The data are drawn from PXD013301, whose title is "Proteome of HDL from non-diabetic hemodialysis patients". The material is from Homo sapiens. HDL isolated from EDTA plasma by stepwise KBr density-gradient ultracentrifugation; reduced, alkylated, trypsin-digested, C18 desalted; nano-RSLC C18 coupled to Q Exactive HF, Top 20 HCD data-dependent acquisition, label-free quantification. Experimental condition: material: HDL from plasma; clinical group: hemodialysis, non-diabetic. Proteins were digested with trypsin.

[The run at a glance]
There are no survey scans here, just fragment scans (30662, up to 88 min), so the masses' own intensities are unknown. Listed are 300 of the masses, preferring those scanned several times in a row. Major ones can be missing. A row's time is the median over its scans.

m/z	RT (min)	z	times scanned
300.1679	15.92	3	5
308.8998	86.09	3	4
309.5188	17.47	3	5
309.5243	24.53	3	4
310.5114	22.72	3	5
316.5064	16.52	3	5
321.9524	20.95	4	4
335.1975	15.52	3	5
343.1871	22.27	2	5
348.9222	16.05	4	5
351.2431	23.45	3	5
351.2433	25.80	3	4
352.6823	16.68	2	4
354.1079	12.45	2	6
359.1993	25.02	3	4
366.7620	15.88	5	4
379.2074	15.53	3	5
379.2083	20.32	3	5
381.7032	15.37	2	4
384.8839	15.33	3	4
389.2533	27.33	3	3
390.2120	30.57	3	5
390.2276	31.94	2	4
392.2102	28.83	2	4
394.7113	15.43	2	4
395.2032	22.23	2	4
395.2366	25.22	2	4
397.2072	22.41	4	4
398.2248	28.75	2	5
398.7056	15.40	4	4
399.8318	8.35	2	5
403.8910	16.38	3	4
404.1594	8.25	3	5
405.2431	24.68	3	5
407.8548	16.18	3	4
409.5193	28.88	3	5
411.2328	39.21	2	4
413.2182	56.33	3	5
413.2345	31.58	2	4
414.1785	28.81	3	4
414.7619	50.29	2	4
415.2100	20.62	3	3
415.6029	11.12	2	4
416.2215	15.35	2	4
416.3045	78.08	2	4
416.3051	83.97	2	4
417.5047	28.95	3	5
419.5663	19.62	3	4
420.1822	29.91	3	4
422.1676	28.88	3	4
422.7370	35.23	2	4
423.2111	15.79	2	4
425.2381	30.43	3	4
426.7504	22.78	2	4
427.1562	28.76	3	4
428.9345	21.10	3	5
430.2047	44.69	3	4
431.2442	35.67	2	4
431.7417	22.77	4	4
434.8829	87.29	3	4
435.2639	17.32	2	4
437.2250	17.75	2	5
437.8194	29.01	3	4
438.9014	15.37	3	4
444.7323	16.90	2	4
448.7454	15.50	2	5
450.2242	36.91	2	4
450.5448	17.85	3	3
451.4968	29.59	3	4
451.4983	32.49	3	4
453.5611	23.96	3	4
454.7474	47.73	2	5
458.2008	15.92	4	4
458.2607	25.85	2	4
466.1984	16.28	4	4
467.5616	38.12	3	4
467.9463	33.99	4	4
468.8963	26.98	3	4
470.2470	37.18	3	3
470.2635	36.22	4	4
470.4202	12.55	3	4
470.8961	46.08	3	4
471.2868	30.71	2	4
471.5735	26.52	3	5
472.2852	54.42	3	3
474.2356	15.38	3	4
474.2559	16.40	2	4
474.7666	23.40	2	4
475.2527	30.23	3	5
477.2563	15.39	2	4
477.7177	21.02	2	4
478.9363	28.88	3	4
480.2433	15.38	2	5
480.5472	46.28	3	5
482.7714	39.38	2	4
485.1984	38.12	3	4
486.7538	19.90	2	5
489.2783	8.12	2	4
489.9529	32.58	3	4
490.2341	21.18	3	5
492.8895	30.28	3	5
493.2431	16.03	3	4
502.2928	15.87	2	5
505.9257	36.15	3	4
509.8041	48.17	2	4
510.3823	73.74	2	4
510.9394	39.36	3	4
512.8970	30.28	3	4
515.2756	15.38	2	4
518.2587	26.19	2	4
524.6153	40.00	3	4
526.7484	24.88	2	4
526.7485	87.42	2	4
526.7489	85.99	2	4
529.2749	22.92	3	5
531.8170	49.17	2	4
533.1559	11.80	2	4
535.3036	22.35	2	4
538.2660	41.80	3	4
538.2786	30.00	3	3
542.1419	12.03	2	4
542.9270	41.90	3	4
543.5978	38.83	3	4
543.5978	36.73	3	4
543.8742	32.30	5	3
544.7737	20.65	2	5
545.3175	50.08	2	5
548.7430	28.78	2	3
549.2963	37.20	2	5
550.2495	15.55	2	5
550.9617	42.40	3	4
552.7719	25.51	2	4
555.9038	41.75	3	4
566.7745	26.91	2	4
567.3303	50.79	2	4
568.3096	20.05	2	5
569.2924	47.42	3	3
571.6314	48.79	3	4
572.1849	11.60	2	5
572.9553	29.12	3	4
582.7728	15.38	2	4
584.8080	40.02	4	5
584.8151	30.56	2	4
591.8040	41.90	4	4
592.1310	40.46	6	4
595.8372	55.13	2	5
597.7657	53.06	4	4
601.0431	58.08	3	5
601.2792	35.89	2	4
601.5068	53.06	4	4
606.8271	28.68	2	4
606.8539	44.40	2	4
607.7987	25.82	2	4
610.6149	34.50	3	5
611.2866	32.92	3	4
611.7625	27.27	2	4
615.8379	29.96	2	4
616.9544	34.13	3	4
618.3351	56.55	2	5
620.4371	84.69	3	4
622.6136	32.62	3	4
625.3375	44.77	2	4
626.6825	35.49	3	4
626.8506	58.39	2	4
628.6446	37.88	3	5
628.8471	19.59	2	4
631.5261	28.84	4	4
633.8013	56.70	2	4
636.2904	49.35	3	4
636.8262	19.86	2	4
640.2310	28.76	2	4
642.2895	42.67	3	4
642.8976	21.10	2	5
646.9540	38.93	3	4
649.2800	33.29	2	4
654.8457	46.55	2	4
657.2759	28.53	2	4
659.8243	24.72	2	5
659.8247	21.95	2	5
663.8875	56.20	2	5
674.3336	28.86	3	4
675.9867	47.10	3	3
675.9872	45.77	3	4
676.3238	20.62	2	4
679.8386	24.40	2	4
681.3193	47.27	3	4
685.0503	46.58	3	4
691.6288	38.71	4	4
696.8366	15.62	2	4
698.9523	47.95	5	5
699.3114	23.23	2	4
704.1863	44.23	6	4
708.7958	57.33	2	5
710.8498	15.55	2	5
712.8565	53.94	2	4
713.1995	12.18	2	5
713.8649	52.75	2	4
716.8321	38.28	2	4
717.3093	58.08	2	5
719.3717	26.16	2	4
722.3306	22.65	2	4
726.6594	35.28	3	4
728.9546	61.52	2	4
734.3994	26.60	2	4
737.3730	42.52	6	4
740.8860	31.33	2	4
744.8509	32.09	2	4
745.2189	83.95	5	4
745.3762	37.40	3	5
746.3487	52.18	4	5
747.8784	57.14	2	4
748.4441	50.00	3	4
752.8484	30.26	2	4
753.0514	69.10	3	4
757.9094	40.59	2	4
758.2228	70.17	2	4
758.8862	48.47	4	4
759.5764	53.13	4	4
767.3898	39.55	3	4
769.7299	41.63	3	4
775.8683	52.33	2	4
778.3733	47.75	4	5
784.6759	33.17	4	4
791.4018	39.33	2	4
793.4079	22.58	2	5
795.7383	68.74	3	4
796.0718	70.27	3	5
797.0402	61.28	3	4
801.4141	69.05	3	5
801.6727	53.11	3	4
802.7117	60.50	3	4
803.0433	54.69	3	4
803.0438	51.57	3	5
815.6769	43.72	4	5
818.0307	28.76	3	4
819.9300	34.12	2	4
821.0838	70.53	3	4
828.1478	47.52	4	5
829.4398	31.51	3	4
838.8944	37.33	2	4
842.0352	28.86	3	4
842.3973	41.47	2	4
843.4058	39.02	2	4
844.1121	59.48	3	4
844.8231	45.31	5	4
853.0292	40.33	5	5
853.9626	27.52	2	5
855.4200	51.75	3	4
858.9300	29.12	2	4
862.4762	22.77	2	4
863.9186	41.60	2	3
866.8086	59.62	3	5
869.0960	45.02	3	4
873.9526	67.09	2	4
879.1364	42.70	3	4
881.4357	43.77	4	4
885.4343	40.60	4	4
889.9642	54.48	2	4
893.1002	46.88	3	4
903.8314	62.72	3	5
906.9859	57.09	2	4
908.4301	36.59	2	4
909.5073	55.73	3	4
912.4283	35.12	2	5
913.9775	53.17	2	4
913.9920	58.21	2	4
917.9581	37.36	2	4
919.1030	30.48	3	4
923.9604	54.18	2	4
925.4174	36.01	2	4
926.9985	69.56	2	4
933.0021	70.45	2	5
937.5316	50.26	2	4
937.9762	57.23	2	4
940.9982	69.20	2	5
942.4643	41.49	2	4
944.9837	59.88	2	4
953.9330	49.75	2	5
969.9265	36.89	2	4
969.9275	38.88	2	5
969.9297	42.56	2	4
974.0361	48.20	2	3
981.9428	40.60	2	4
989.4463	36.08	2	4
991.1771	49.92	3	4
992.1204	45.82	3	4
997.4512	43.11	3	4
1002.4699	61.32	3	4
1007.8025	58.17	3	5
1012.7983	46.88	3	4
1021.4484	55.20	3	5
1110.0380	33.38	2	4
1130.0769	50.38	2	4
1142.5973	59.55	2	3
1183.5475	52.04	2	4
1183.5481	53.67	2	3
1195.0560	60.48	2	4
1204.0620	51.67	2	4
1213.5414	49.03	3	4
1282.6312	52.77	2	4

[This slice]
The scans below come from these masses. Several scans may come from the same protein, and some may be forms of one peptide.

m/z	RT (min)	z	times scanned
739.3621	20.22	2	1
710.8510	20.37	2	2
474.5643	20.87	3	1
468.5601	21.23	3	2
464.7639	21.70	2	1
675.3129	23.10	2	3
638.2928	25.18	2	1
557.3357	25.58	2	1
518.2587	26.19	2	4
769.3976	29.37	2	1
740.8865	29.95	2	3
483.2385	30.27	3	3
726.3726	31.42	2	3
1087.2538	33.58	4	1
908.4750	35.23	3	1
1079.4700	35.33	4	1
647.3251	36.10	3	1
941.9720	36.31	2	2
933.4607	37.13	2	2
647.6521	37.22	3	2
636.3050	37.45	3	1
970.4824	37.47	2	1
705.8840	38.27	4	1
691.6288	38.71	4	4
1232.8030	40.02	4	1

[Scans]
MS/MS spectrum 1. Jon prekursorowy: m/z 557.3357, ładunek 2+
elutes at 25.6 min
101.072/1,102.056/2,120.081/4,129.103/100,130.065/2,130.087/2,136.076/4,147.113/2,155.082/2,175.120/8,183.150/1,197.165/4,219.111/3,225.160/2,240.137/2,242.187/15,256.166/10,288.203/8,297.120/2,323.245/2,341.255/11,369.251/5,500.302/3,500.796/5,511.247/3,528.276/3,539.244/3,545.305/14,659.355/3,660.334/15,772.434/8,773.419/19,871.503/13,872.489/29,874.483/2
Annotated peaks: 872.489 y_7, 773.419 y_6, 660.334 y_5, 242.187 b_2, 545.305 y_4, 341.255 b_3, 288.203 y_2, 175.120 y_1, 500.796 y_8^2+, 528.276 y_4-17, 323.245 b_3-18, 102.056 Imm-E, 225.160 b_2-17, 101.072 Imm-Q
Top hit: IKVLN[Deamidated]QELR
Estimated confidence: 98%

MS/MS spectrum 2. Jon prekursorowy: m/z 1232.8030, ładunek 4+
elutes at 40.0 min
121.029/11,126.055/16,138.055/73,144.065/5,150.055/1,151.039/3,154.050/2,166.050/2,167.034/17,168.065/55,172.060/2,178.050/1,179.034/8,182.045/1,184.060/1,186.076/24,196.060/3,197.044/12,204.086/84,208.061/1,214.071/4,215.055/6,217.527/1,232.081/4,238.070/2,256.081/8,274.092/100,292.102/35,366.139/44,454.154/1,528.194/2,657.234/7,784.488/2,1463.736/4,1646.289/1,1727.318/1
Annotated peaks: -
Top hit: not identified

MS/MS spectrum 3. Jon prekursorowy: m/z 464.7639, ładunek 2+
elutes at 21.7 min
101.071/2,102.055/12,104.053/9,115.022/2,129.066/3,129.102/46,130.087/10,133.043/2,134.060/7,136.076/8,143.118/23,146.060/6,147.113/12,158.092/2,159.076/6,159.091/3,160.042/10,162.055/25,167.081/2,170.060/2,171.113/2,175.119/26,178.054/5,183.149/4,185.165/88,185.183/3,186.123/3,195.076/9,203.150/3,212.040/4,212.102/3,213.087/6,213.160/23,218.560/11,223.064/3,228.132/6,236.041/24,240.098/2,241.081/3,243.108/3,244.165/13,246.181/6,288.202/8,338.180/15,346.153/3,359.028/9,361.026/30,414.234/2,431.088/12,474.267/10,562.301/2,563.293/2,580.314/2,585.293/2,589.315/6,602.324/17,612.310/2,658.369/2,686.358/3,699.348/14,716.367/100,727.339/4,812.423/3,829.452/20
Annotated peaks: 716.367 y_5, 185.165 a_2, 175.119 y_1, 213.160 b_2, 829.452 y_6, 602.324 y_4, 699.348 y_5-17, 474.267 y_3, 288.202 y_2, 228.132 LN internal, 243.108 NQ internal, 812.423 y_6-17, 101.071 Imm-Q, 585.293 y_4-17, 158.092 y_1-17
Top hit: VLNQE[Carbamidomethyl]LR
Estimated confidence: 90%

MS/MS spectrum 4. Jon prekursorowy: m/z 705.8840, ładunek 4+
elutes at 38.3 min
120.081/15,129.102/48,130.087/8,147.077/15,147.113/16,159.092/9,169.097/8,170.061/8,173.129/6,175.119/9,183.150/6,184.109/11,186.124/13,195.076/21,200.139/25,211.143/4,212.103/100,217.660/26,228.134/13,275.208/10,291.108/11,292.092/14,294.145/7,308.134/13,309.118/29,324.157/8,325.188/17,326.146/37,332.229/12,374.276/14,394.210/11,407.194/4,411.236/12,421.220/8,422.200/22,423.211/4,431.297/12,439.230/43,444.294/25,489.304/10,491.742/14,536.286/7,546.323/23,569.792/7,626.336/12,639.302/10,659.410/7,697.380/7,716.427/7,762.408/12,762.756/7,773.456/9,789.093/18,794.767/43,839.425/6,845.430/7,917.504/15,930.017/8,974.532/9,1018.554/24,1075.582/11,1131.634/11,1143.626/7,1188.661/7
Annotated peaks: 212.103 b_2, 129.102 y_1-18, 794.767 y_21^3+, 439.230 b_4, 326.146 b_3, 309.118 b_3-17, 200.139 NL-28 internal, 1018.554 y_9, 422.200 b_4-17, 195.076 b_2-17, 325.188 PNL internal, 147.113 y_1, 917.504 y_8, 374.276 y_3, 228.134 NL internal, 308.134 b_3-18, 762.408 y_20^3+, 411.236 a_4, 184.109 a_2, 1131.634 y_10, 489.304 y_4, 639.302 PPETVD internal, 275.208 y_2, 930.017 y_16^2+, 130.087 y_1-17, 421.220 b_4-18, 324.157 PPE internal, 716.427 y_6, 536.286 b_5, 183.150 LP-28 internal, 211.143 LP internal
Top hit: NPNLPPETVDSLK[Carbamidomethyl]NILTSNNIDVKK
Estimated confidence: 25%
Runners-up: NPNLPPETVDSLKNILTSNNIDVK[Carbamidomethyl]K, probability 20%; NPNLPPETVD[Carbamidomethyl]SLKNILTSNNIDVKK, probability 15%; NPNLPPETVDSLKNILTSNNID[Carbamidomethyl]VKK, probability 10%
Positional isomers that this scan does not fully resolve.

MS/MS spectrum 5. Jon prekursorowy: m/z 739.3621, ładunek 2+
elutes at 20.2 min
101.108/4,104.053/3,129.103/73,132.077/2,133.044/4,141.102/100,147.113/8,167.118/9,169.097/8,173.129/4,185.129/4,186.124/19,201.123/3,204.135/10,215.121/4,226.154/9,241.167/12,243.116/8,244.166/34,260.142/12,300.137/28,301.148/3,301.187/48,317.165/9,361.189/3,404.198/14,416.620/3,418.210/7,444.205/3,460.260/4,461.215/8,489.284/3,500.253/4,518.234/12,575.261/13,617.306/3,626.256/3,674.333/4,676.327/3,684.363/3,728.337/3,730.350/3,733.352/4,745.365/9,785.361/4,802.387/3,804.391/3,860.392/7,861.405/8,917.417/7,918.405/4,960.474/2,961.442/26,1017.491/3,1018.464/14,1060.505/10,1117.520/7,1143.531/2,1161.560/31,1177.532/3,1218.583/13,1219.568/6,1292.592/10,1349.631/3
Annotated peaks: -
Top hit: unknown

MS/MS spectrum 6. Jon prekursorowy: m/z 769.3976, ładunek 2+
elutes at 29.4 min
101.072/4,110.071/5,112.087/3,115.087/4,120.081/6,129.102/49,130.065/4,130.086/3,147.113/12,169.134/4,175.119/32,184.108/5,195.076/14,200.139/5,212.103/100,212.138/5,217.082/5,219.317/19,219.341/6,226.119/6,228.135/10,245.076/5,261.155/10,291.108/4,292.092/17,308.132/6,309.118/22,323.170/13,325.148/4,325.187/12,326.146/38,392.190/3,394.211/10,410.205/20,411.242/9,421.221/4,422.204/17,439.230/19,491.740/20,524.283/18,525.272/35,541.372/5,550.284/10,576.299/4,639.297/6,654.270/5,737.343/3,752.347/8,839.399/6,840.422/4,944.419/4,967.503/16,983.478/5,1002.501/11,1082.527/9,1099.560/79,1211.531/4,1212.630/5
Annotated peaks: 212.103 b_2, 1099.560 y_10, 326.146 b_3, 309.118 b_3-17, 439.230 b_4, 422.204 b_4-17, 195.076 b_2-17, 325.187 PNL internal, 1002.501 y_9, 261.155 y_2, 550.284 y_10^2+, 228.135 NL internal, 1082.527 y_10-17, 639.297 PPETVD internal, 308.132 b_3-18, 184.108 a_2, 200.139 NL-28 internal, 576.299 y_5, 421.221 b_4-18
Top hit: NPNLPPETVDSLKN
Estimated confidence: 90%

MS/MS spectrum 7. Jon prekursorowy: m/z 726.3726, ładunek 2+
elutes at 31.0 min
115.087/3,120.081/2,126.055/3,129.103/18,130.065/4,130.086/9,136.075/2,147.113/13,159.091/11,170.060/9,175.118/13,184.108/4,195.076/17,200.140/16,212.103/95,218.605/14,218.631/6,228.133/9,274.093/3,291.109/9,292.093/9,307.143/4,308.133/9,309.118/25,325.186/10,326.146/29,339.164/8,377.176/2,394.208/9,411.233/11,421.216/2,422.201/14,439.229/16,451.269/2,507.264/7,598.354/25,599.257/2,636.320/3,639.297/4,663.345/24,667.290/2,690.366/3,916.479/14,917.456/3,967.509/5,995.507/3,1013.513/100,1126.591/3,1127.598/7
Annotated peaks: 1013.513 y_9, 212.103 b_2, 326.146 b_3, 309.118 b_3-17, 129.103 y_1-18, 195.076 b_2-17, 200.140 NL-28 internal, 439.229 b_4, 422.201 b_4-17, 147.113 y_1, 411.233 a_4, 325.186 PNL internal, 308.133 b_3-18, 130.086 y_1-17, 228.133 NL internal, 507.264 y_9^2+, 184.108 a_2, 639.297 PPETVD internal, 1126.591 y_10, 995.507 y_9-18, 690.366 y_6, 421.216 b_4-18
Top hit: NPNLPPETVDS[Formyl]LK
Estimated confidence: 45%
Runners-up: NPNLPPET[Formyl]VDSLK, probability 40%
Positional isomers that this scan does not fully resolve.

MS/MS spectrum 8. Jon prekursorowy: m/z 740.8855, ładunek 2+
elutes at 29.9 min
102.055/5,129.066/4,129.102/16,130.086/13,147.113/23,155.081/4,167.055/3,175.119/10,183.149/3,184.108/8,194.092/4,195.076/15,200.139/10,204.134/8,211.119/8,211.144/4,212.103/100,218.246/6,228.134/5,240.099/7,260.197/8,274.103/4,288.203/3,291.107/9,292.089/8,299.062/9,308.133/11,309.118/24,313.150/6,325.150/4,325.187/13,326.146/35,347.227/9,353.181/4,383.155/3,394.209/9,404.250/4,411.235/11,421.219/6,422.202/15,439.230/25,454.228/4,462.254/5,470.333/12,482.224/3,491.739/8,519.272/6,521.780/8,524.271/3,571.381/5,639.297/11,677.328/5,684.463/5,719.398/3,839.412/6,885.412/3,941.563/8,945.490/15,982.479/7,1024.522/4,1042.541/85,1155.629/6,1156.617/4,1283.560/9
Annotated peaks: 212.103 b_2, 1042.541 y_9, 326.146 b_3, 439.230 b_4, 309.118 b_3-17, 147.113 y_1, 129.102 y_1-18, 195.076 b_2-17, 945.490 y_8, 422.202 b_4-17, 325.187 PNL internal, 130.086 y_1-17, 411.235 a_4, 308.133 b_3-18, 200.139 NL-28 internal, 347.227 y_3, 260.197 y_2, 521.780 y_9^2+, 184.108 a_2, 421.219 b_4-18, 1155.629 y_10, 519.272 y_4, 102.055 Imm-E, 228.134 NL internal, 211.144 LP internal, 1024.522 y_9-18, 194.092 b_2-18, 524.271 PPETV internal, 719.398 y_6, 183.149 LP-28 internal
Top hit: NPNLPPETVD[Carbamidomethyl]SLK
Estimated confidence: 45%
Runners-up: NPNLPPE[Carbamidomethyl]TVDSLK, probability 20%
Positional isomers that this scan does not fully resolve.

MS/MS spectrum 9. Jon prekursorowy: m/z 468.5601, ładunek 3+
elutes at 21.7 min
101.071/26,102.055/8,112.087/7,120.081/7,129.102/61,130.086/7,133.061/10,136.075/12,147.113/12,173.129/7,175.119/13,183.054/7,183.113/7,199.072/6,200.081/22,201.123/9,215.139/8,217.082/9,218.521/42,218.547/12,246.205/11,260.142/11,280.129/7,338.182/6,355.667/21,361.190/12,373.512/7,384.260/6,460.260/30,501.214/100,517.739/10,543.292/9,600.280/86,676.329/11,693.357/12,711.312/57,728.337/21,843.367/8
Annotated peaks: 501.214 y_4, 600.280 y_5, 129.102 y_1-18, 711.312 y_6-17, 460.260 b_4, 101.071 Imm-Q, 728.337 y_6, 147.113 y_1, 361.190 b_3, 260.142 b_2, 676.329 b_6, 217.082 TD internal, 201.123 TV internal, 543.292 b_5-18, 843.367 y_7, 183.113 TV-18 internal, 130.086 y_1-17, 173.129 TV-28 internal, 199.072 TD-18 internal
Top hit: KMTVTDQVN[Ammonia-loss]C[Carbamidomethyl]PK
Estimated confidence: 75%

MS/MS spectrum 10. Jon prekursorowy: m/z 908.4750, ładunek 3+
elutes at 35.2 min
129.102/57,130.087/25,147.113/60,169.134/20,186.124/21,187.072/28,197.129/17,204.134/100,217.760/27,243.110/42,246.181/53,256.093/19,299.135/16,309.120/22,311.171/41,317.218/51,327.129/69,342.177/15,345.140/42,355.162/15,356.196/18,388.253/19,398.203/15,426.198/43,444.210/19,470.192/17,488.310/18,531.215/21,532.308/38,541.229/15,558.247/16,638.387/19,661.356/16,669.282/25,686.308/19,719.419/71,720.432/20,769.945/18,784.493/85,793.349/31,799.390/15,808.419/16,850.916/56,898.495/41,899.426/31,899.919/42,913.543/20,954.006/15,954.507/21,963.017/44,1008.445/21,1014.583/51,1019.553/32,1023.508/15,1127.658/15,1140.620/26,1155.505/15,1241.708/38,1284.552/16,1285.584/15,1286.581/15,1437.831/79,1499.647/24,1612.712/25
Annotated peaks: 784.493 y_7, 1437.831 y_13, 719.419 y_13^2+, 327.129 b_4-18, 147.113 y_1, 129.102 y_1-18, 246.181 y_2, 1014.583 y_9, 963.017 y_18^2+, 426.198 b_5-18, 345.140 b_4, 243.110 NQ internal, 898.495 y_17^2+, 311.171 PVN internal, 1241.708 y_11, 1019.553 y_19^2+, 187.072 b_2, 1140.620 y_21^2+, 669.282 b_7-17, 130.087 y_1-17, 954.507 y_18-17^2+, 913.543 y_8, 169.134 PV-28 internal, 638.387 PAKLEV internal, 444.210 b_5, 686.308 b_7, 356.196 NQI internal, 769.945 y_14^2+, 488.310 y_4, 197.129 PV internal, 558.247 b_6, 1127.658 y_10, 342.177 VNQ internal, 1286.581 b_13, 954.006 y_18-18^2+, 799.390 b_8, 541.229 b_6-17
Top hit: ADGTVNQIEGEATPVNLTEPAKLEVK
Estimated confidence: 99%
Probable second peptide in the scan: DSGRDYVSQFEGSALGK (2+, m/z 908.43): 204.134 y_2, 317.218 y_3, 388.253 y_4, 531.215 b_5, 532.308 y_6, 661.356 y_7, 793.349 b_7, 808.419 y_8, 1008.445 b_9, 1023.508 y_10, 1155.505 b_10, 1284.552 b_11, 1499.647 b_14

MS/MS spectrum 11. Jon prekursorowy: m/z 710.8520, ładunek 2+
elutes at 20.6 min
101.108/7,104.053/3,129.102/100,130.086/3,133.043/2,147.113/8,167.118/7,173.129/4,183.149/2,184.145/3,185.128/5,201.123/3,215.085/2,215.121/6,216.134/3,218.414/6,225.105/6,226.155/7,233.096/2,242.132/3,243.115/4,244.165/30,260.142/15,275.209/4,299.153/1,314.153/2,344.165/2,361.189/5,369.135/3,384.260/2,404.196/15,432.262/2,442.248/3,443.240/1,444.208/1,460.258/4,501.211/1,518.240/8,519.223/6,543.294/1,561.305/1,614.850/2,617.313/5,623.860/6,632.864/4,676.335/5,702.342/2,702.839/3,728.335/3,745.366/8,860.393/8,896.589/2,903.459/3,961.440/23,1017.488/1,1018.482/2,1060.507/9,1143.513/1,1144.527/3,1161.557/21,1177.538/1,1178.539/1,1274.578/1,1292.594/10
Annotated peaks: 129.102 y_1-18, 244.165 y_2, 961.440 y_8, 1161.557 y_10, 404.196 y_3, 260.142 b_2, 1292.594 y_11, 1060.507 y_9, 860.393 y_7, 518.240 y_4, 745.366 y_6, 147.113 y_1, 226.155 y_2-18, 101.108 a_1, 676.335 b_6, 361.189 b_3, 617.313 y_5, 460.258 b_4, 243.115 b_2-17, 173.129 TV-28 internal, 728.335 y_6-17, 903.459 b_8, 104.053 Imm-M, 130.086 y_1-17, 242.132 b_2-18, 201.123 TV internal, 1144.527 y_10-17, 442.248 b_4-18, 702.839 p-17^2+ M+1, 432.262 a_4, 215.085 MT-18 internal, 133.043 Imm-C(cam), 702.342 p-17^2+, 344.165 b_3-17, 233.096 MT internal, 1178.539 b_10 M+1, 444.208 VTDQ internal, 501.211 y_4-17, 561.305 b_5, 1177.538 b_10, 543.294 b_5-18, 1274.578 b_11
Top hit: KMTVTDQVNC[Carbamidomethyl]PK
Estimated confidence: 99%

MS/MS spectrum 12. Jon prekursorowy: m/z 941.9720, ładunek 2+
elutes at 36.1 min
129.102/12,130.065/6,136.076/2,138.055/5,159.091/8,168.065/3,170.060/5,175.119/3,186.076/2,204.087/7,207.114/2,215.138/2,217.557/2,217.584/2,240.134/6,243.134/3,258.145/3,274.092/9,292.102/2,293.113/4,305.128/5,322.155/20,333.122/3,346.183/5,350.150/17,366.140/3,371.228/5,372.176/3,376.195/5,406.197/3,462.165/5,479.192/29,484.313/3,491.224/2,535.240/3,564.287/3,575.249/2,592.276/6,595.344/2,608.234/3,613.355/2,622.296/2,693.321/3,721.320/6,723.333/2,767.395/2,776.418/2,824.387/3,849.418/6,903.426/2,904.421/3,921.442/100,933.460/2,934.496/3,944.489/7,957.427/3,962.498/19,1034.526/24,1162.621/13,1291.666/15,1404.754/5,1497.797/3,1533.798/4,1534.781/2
Annotated peaks: 921.442 y_8, 479.192 b_3, 1034.526 y_9, 322.155 a_2, 962.498 b_7, 350.150 b_2, 1291.666 y_11, 1162.621 y_10, 159.091 Imm-W, 944.489 b_7-18, 592.276 b_4, 240.134 EK-18 internal, 849.418 b_6, 721.320 b_5, 371.228 IEK internal, 346.183 y_3, 1404.754 y_12, 293.113 YE internal, 1533.798 y_13, 258.145 EK internal, 175.119 y_1, 535.240 YEIE internal, 904.421 y_8-17, 243.134 EI internal, 406.197 YEI internal, 693.321 a_5, 484.313 IEKI internal, 372.176 EIE internal, 824.387 y_7, 933.460 p-17^2+, 903.426 y_8-18, 622.296 y_5, 136.076 Imm-Y, 215.138 EI-28 internal, 767.395 y_13^2+
Top hit: WYEIEKIPTTFENGR
Estimated confidence: 99%

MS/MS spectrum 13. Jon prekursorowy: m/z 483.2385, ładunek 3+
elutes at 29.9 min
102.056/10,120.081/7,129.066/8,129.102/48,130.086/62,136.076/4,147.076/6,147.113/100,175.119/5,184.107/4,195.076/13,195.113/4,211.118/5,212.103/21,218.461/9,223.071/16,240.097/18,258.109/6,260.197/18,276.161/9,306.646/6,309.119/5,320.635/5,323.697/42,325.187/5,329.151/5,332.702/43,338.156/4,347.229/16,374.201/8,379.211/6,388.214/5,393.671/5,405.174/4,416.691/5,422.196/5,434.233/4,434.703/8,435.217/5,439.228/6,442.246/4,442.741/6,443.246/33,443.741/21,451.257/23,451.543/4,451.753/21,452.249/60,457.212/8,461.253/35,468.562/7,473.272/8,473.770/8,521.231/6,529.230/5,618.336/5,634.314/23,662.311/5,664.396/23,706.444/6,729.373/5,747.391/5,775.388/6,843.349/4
Annotated peaks: 147.113 y_1, 130.086 y_1-17, 129.102 y_1-18, 212.103 b_2, 260.197 y_2, 347.229 y_3, 195.076 b_2-17, 102.056 Imm-E, 439.228 b_4, 325.187 PNL internal, 309.119 b_3-17, 184.107 a_2
Top hit: NPNLPPETVDSLK with an aluminium ion in place of three protons (+23.958 Da); the site is not settled
Estimated confidence: 40%

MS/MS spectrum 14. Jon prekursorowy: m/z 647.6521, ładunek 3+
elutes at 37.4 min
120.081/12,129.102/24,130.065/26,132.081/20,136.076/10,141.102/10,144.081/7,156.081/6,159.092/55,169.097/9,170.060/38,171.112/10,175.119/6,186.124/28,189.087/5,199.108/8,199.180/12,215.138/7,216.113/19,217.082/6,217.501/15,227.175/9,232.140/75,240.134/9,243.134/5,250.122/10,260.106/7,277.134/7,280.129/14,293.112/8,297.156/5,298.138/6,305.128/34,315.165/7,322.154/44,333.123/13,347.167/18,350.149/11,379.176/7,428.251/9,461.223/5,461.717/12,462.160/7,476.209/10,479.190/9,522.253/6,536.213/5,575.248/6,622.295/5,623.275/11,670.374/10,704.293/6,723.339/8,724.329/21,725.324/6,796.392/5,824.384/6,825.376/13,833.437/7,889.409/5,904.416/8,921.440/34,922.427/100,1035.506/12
Relative to scan 12, the neutral mass is about 58.01 Da heavier. The peaks in common include that scan's b_2, b_3, y_1, y_5, y_7 and y_8. Shifted by that mass, divided by the ion's charge: scan 12's y_13^2+ to 796.392.
Annotated peaks: 232.140 y_2, 159.092 Imm-W, 322.154 a_2, 921.440 y_8, 120.081 Imm-F, 350.149 b_2, 136.076 Imm-Y, 479.190 b_3, 904.416 y_8-17, 723.339 y_6, 824.384 y_7, 175.119 y_1, 796.392 y_13^2+, 461.223 y_8^2+, 889.409 b_6-18, 622.295 y_5
Top hit: WYEIEK[Carboxymethyl]IPTTFENGR
Estimated confidence: 70%

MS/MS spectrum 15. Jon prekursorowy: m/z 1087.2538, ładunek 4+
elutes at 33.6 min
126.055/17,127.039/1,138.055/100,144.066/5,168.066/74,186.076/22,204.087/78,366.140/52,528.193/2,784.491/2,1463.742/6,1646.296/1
Annotated peaks: -
Top hit: unidentified

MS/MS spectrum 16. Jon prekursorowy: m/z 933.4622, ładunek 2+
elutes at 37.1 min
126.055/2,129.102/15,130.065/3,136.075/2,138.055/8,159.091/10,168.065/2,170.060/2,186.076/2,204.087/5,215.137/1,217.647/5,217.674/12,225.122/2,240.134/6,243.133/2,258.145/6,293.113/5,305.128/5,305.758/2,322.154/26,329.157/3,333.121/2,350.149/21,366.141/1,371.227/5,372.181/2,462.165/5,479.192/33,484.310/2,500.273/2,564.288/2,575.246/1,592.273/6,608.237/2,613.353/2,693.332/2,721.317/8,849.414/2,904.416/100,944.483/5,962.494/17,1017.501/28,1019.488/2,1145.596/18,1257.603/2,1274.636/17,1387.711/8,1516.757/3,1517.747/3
Annotated peaks: 904.416 y_8, 479.192 b_3, 1017.501 y_9, 322.154 a_2, 350.149 b_2, 1145.596 y_10, 962.494 b_7, 1274.636 y_11, 159.091 Imm-W, 1387.711 y_12, 721.317 b_5, 258.145 EK internal, 592.273 b_4, 240.134 EK-18 internal, 371.227 IEK internal, 293.113 YE internal, 944.483 b_7-18, 1517.747 y_13 M+1, 1516.757 y_13, 329.157 y_3, 849.414 b_6, 564.288 y_10-18^2+, 243.133 EI internal, 225.122 EI-18 internal, 136.075 Imm-Y, 484.310 IEKI internal, 1257.603 y_11-17, 500.273 EIEK internal, 215.137 EI-28 internal
Top hit: WYEIEKIPTTFEN[Ammonia-loss]GR
Estimated confidence: 35%

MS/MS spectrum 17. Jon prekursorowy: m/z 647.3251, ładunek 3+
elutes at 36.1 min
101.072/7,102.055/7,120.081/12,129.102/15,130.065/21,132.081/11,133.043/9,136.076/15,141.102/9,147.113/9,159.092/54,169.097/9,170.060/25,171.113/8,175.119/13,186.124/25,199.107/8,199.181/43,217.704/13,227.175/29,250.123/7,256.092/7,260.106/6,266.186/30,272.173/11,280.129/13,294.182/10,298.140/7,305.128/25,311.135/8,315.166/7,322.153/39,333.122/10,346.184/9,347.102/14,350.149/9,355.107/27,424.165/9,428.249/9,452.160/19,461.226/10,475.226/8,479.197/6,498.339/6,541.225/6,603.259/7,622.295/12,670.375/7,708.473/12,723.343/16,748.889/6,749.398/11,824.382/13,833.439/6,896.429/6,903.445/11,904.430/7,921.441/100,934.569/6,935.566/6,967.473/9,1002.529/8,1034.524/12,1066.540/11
Annotated peaks: 921.441 y_8, 159.092 Imm-W, 322.153 a_2, 723.343 y_6, 136.076 Imm-Y, 175.119 y_1, 824.382 y_7, 1034.524 y_9, 120.081 Imm-F, 622.295 y_5, 461.226 y_8^2+, 346.184 y_3, 428.249 IEK[Carbamidomethyl] internal, 350.149 b_2, 475.226 y_4, 102.055 Imm-E, 479.197 b_3
Top hit: WYEIEK[Carbamidomethyl]IPTTFENGR
Estimated confidence: 40%
Runners-up: WYEIE[Carbamidomethyl]KIPTTFENGR, probability 30%; WYE[Carbamidomethyl]IEKIPTTFENGR, probability 5%
Positional isomers that this scan does not fully resolve.

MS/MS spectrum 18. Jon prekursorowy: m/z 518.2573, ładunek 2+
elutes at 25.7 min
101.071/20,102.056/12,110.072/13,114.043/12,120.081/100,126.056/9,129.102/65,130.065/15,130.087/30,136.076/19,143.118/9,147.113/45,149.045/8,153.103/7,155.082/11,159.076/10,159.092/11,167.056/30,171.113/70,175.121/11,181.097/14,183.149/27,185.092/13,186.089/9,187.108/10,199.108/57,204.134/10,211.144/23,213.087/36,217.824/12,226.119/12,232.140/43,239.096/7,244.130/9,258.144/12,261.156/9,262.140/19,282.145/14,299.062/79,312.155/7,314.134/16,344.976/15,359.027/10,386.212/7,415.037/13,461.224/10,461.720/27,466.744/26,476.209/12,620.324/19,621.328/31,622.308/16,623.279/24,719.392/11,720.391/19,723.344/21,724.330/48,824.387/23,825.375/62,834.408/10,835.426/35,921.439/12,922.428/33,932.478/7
Annotated peaks: 120.081 Imm-F, 825.375 y_7, 724.330 y_6, 232.140 y_2, 922.428 y_8, 461.720 y_8^2+, 183.149 a_2, 623.279 y_5, 211.144 b_2, 102.056 Imm-E, 476.209 y_4, 175.121 y_1
Top hit: IPTTFEN[Deamidated]GR
Estimated confidence: 99%

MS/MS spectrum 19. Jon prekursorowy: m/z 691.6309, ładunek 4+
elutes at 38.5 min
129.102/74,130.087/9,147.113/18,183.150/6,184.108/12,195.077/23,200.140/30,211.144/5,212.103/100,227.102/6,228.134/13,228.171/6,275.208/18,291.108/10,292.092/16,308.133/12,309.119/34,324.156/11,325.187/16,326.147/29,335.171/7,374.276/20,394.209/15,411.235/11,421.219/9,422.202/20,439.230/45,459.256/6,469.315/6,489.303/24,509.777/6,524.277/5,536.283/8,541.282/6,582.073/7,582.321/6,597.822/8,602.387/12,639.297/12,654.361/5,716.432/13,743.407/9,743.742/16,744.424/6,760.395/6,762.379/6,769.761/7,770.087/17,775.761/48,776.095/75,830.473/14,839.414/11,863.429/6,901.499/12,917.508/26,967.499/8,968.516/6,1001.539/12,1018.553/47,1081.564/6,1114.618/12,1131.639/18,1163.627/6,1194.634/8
Against scan 6, the neutral mass is about 1225.71 Da heavier. Shared peaks include scan 6's b_2, b_3 and b_4.
Annotated peaks: 212.103 b_2, 776.095 y_21^3+ M+1, 129.102 y_1-18, 775.761 y_21^3+, 1018.553 y_9, 439.230 b_4, 309.119 b_3-17, 200.140 NL-28 internal, 326.147 b_3, 917.508 y_8, 489.303 y_4, 195.077 b_2-17, 374.276 y_3, 422.202 b_4-17, 147.113 y_1, 1131.639 y_10, 275.208 y_2, 325.187 PNL internal, 743.742 y_20^3+ M+1, 830.473 y_7, 716.432 y_6, 228.134 NL internal, 308.133 b_3-18, 602.387 y_5, 184.108 a_2, 1114.618 y_20^2+, 901.499 y_16^2+, 639.297 PPETVD internal, 411.235 a_4, 324.156 PPE internal, 130.087 y_1-17, 743.407 y_20^3+, 421.219 b_4-18, 536.283 b_5, 183.150 LP-28 internal, 762.379 b_7, 228.171 VK internal, 863.429 b_8, 509.777 y_9^2+, 760.395 b_14^2+, 459.256 y_8^2+, 227.102 PE internal, 1081.564 b_20^2+, 469.315 LKNI internal, 211.144 LP internal
Top hit: NPNLPPETVDSLKNILTSNNIDVKK
Estimated confidence: 99%

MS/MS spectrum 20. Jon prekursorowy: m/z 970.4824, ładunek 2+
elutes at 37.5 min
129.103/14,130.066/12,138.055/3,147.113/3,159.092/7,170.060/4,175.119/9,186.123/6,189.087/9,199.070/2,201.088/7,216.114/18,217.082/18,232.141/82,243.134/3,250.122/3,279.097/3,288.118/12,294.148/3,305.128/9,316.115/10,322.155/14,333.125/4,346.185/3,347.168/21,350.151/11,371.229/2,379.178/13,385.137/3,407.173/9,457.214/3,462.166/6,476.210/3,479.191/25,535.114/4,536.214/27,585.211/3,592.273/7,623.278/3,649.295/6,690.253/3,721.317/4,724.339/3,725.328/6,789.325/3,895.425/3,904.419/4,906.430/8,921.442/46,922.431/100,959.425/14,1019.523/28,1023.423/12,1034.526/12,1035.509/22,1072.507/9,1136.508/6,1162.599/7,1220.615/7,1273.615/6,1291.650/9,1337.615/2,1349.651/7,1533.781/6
Annotated peaks: 232.141 y_2, 921.442 y_8, 1019.523 b_7, 479.191 b_3, 322.155 a_2, 1034.526 y_9, 350.151 b_2, 175.119 y_1, 906.430 b_6, 159.092 Imm-W, 592.273 b_4, 904.419 y_8-17, 721.317 b_5, 346.185 y_3, 457.214 y_4-18
Top hit: WYEIEK[Carbamidomethyl]IPTTFENGR
Estimated confidence: 40%
Runners-up: [Carbamidomethyl]-WYEIEKIPTTFENGR, probability 25%
Positional isomers that this scan does not fully resolve.

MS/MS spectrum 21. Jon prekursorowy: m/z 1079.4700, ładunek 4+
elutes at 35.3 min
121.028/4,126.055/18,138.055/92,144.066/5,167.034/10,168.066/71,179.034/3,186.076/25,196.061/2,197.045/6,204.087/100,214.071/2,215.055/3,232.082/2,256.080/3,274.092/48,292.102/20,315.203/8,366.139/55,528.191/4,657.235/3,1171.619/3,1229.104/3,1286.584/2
Annotated peaks: -
Top hit: unassigned

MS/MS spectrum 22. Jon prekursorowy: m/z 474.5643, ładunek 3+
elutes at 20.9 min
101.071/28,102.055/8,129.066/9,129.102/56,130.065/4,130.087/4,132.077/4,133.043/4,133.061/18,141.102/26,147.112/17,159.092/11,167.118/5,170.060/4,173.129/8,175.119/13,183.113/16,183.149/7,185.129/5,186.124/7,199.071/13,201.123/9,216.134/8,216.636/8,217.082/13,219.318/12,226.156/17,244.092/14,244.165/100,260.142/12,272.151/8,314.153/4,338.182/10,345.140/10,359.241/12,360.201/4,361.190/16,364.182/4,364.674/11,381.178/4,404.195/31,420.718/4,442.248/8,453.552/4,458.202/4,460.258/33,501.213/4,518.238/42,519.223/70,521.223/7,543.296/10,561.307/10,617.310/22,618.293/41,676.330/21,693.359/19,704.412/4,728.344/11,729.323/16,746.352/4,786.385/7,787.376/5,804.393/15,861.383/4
Relative to scan 11, this peptide measures about 0.98 Da heavier. The peaks in common include scan 11's b_2, b_3, b_4, b_5, b_6, y_1, y_2 and y_3. Moved by the same mass: scan 11's y_4 to 519.223, y_5 to 618.293, y_6 to 746.352, y_7 to 861.383.
Annotated peaks: 244.165 y_2, 519.223 y_4, 129.102 y_1-18, 618.293 y_5, 460.258 b_4, 404.195 y_3, 101.071 Imm-Q, 676.330 b_6, 147.112 y_1, 226.156 y_2-18, 361.190 b_3, 729.323 y_6-17, 183.113 TV-18 internal, 804.393 b_7, 244.092 DQ internal, 217.082 TD internal, 199.071 TD-18 internal, 260.142 b_2, 345.140 TDQ internal, 543.296 b_5-18, 561.307 b_5, 201.123 TV internal, 442.248 b_4-18, 173.129 TV-28 internal, 272.151 b_5-18^2+, 786.385 b_7-18, 133.043 Imm-C(cam), 861.383 y_7, 130.087 y_1-17, 501.213 y_4-18, 746.352 y_6
Top hit: KMTVTDQVN[Deamidated]C[Carbamidomethyl]PK
Estimated confidence: 95%

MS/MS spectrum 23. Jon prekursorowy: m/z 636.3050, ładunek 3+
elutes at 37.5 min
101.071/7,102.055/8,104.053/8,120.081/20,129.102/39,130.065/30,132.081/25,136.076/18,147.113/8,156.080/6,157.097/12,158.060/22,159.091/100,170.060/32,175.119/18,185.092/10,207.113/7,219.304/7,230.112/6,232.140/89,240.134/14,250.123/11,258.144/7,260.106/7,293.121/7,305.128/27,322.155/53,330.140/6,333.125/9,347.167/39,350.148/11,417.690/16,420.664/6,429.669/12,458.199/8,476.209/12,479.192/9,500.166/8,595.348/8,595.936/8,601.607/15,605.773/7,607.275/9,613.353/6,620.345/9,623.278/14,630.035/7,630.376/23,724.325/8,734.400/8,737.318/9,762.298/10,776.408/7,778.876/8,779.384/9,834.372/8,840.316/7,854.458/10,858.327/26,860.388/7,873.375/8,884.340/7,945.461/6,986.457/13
Annotated peaks: 159.091 Imm-W, 232.140 y_2, 322.155 a_2, 120.081 Imm-F, 136.076 Imm-Y, 175.119 y_1, 986.457 b_7, 350.148 b_2, 779.384 y_13^2+, 479.192 b_3, 102.055 Imm-E, 873.375 b_6, 458.199 y_4-17
Top hit: WYEIEKIPTTFENGR with an aluminium ion in place of three protons (+23.958 Da) (unlocalised)
Estimated confidence: 40%

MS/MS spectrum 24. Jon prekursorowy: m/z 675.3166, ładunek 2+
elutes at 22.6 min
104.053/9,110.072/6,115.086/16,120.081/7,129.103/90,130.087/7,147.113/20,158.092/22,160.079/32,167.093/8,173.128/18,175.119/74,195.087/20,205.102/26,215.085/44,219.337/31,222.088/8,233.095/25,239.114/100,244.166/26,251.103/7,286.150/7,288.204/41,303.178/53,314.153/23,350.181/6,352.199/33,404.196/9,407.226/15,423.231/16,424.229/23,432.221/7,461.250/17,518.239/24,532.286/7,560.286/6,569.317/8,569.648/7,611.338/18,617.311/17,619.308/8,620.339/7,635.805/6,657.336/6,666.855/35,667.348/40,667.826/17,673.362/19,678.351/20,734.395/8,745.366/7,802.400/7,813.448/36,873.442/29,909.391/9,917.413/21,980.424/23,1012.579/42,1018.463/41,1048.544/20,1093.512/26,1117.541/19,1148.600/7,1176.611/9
Annotated peaks: 129.103 y_1-18, 215.085 b_2-18, 1018.463 y_8, 244.166 y_2, 205.102 a_2, 233.095 b_2, 518.239 y_4, 314.153 b_3-18, 917.413 y_7, 147.113 y_1, 1117.541 y_9, 617.311 y_5, 104.053 Imm-M, 404.196 y_3, 130.087 y_1-17, 745.366 y_6
Top hit: MTVTD[Carbamidomethyl]QVNC[Carbamidomethyl]PK
Estimated confidence: 40%

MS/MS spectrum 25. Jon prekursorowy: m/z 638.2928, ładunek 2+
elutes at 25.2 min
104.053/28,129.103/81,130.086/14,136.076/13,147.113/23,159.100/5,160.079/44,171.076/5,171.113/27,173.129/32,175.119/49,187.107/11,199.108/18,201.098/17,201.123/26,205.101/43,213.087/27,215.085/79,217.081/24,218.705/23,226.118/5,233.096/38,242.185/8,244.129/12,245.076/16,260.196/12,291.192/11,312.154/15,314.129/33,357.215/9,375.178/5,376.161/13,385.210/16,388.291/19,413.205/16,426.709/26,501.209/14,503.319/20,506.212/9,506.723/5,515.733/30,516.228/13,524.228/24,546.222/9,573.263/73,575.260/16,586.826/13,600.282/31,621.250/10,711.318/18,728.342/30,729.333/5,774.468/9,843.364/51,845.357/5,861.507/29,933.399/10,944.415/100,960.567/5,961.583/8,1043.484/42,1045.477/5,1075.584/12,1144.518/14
Annotated peaks: 944.415 y_8, 129.103 y_1-18, 215.085 b_2-18, 843.364 y_7, 205.101 a_2, 1043.484 y_9, 233.096 b_2, 600.282 y_5, 728.342 y_6, 104.053 Imm-M, 147.113 y_1, 711.318 y_6-17, 130.086 y_1-17, 501.209 y_4, 1144.518 y_10
Top hit: MTVTDQVN[Ammonia-loss]C[Carbamidomethyl]PK
Estimated confidence: 40%

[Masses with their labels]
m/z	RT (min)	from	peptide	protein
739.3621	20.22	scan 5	unlabelled	-
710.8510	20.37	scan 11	KMTVTDQVNC[Carbamidomethyl]PK	APOD
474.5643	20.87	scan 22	KMTVTDQVN[Deamidated]C[Carbamidomethyl]PK	APOD
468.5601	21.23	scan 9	KMTVTDQVN[Ammonia-loss]C[Carbamidomethyl]PK (uncertain)	APOD, if the peptide is right
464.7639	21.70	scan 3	VLNQE[Carbamidomethyl]LR	APOD
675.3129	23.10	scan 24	MTVTD[Carbamidomethyl]QVNC[Carbamidomethyl]PK (only a guess)	APOD, if the peptide is right
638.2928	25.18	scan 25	MTVTDQVN[Ammonia-loss]C[Carbamidomethyl]PK (only a guess)	APOD, if the peptide is right
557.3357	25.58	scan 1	IKVLN[Deamidated]QELR	APOD
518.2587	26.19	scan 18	IPTTFEN[Deamidated]GR	APOD
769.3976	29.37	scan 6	NPNLPPETVDSLKN	APOD
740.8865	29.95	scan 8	NPNLPPETVD[Carbamidomethyl]SLK (only a guess)	APOD, if the peptide is right
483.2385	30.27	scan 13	NPNLPPETVDSLK with an aluminium ion in place of three protons (+23.958 Da); the site is not settled (only a guess)	APOD, if the peptide is right
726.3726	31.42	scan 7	NPNLPPETVDS[Formyl]LK (site uncertain)	APOD
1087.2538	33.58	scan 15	unlabelled	-
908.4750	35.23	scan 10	ADGTVNQIEGEATPVNLTEPAKLEVK	APOD
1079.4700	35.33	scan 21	unlabelled	-
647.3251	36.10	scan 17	WYEIEK[Carbamidomethyl]IPTTFENGR (only a guess)	APOD, if the peptide is right
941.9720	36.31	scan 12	WYEIEKIPTTFENGR	APOD
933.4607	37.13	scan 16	WYEIEKIPTTFEN[Ammonia-loss]GR (only a guess)	APOD, if the peptide is right
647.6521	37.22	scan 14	WYEIEK[Carboxymethyl]IPTTFENGR (uncertain)	APOD, if the peptide is right
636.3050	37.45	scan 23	WYEIEKIPTTFENGR + an aluminium ion in place of three protons (+23.958 Da) (site open) (only a guess)	APOD, if the peptide is right
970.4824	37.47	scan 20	WYEIEK[Carbamidomethyl]IPTTFENGR (only a guess)	APOD, if the peptide is right
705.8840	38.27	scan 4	NPNLPPETVDSLK[Carbamidomethyl]NILTSNNIDVKK (only a guess)	APOD, if the peptide is right
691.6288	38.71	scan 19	NPNLPPETVDSLKNILTSNNIDVKK	APOD
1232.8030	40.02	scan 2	unlabelled	-

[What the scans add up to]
- Scans 1, 3, 6, 7, 10, 11, 12, 18, 19 and 22: 9 peptides of Apolipoprotein D (APOD, P05090). These scans cover residues 46-60, 74-108 and 152-187 of its 189 residues. Scans 4, 8, 9, 13, 14, 16, 17, 20, 23, 24 and 25 may belong here too.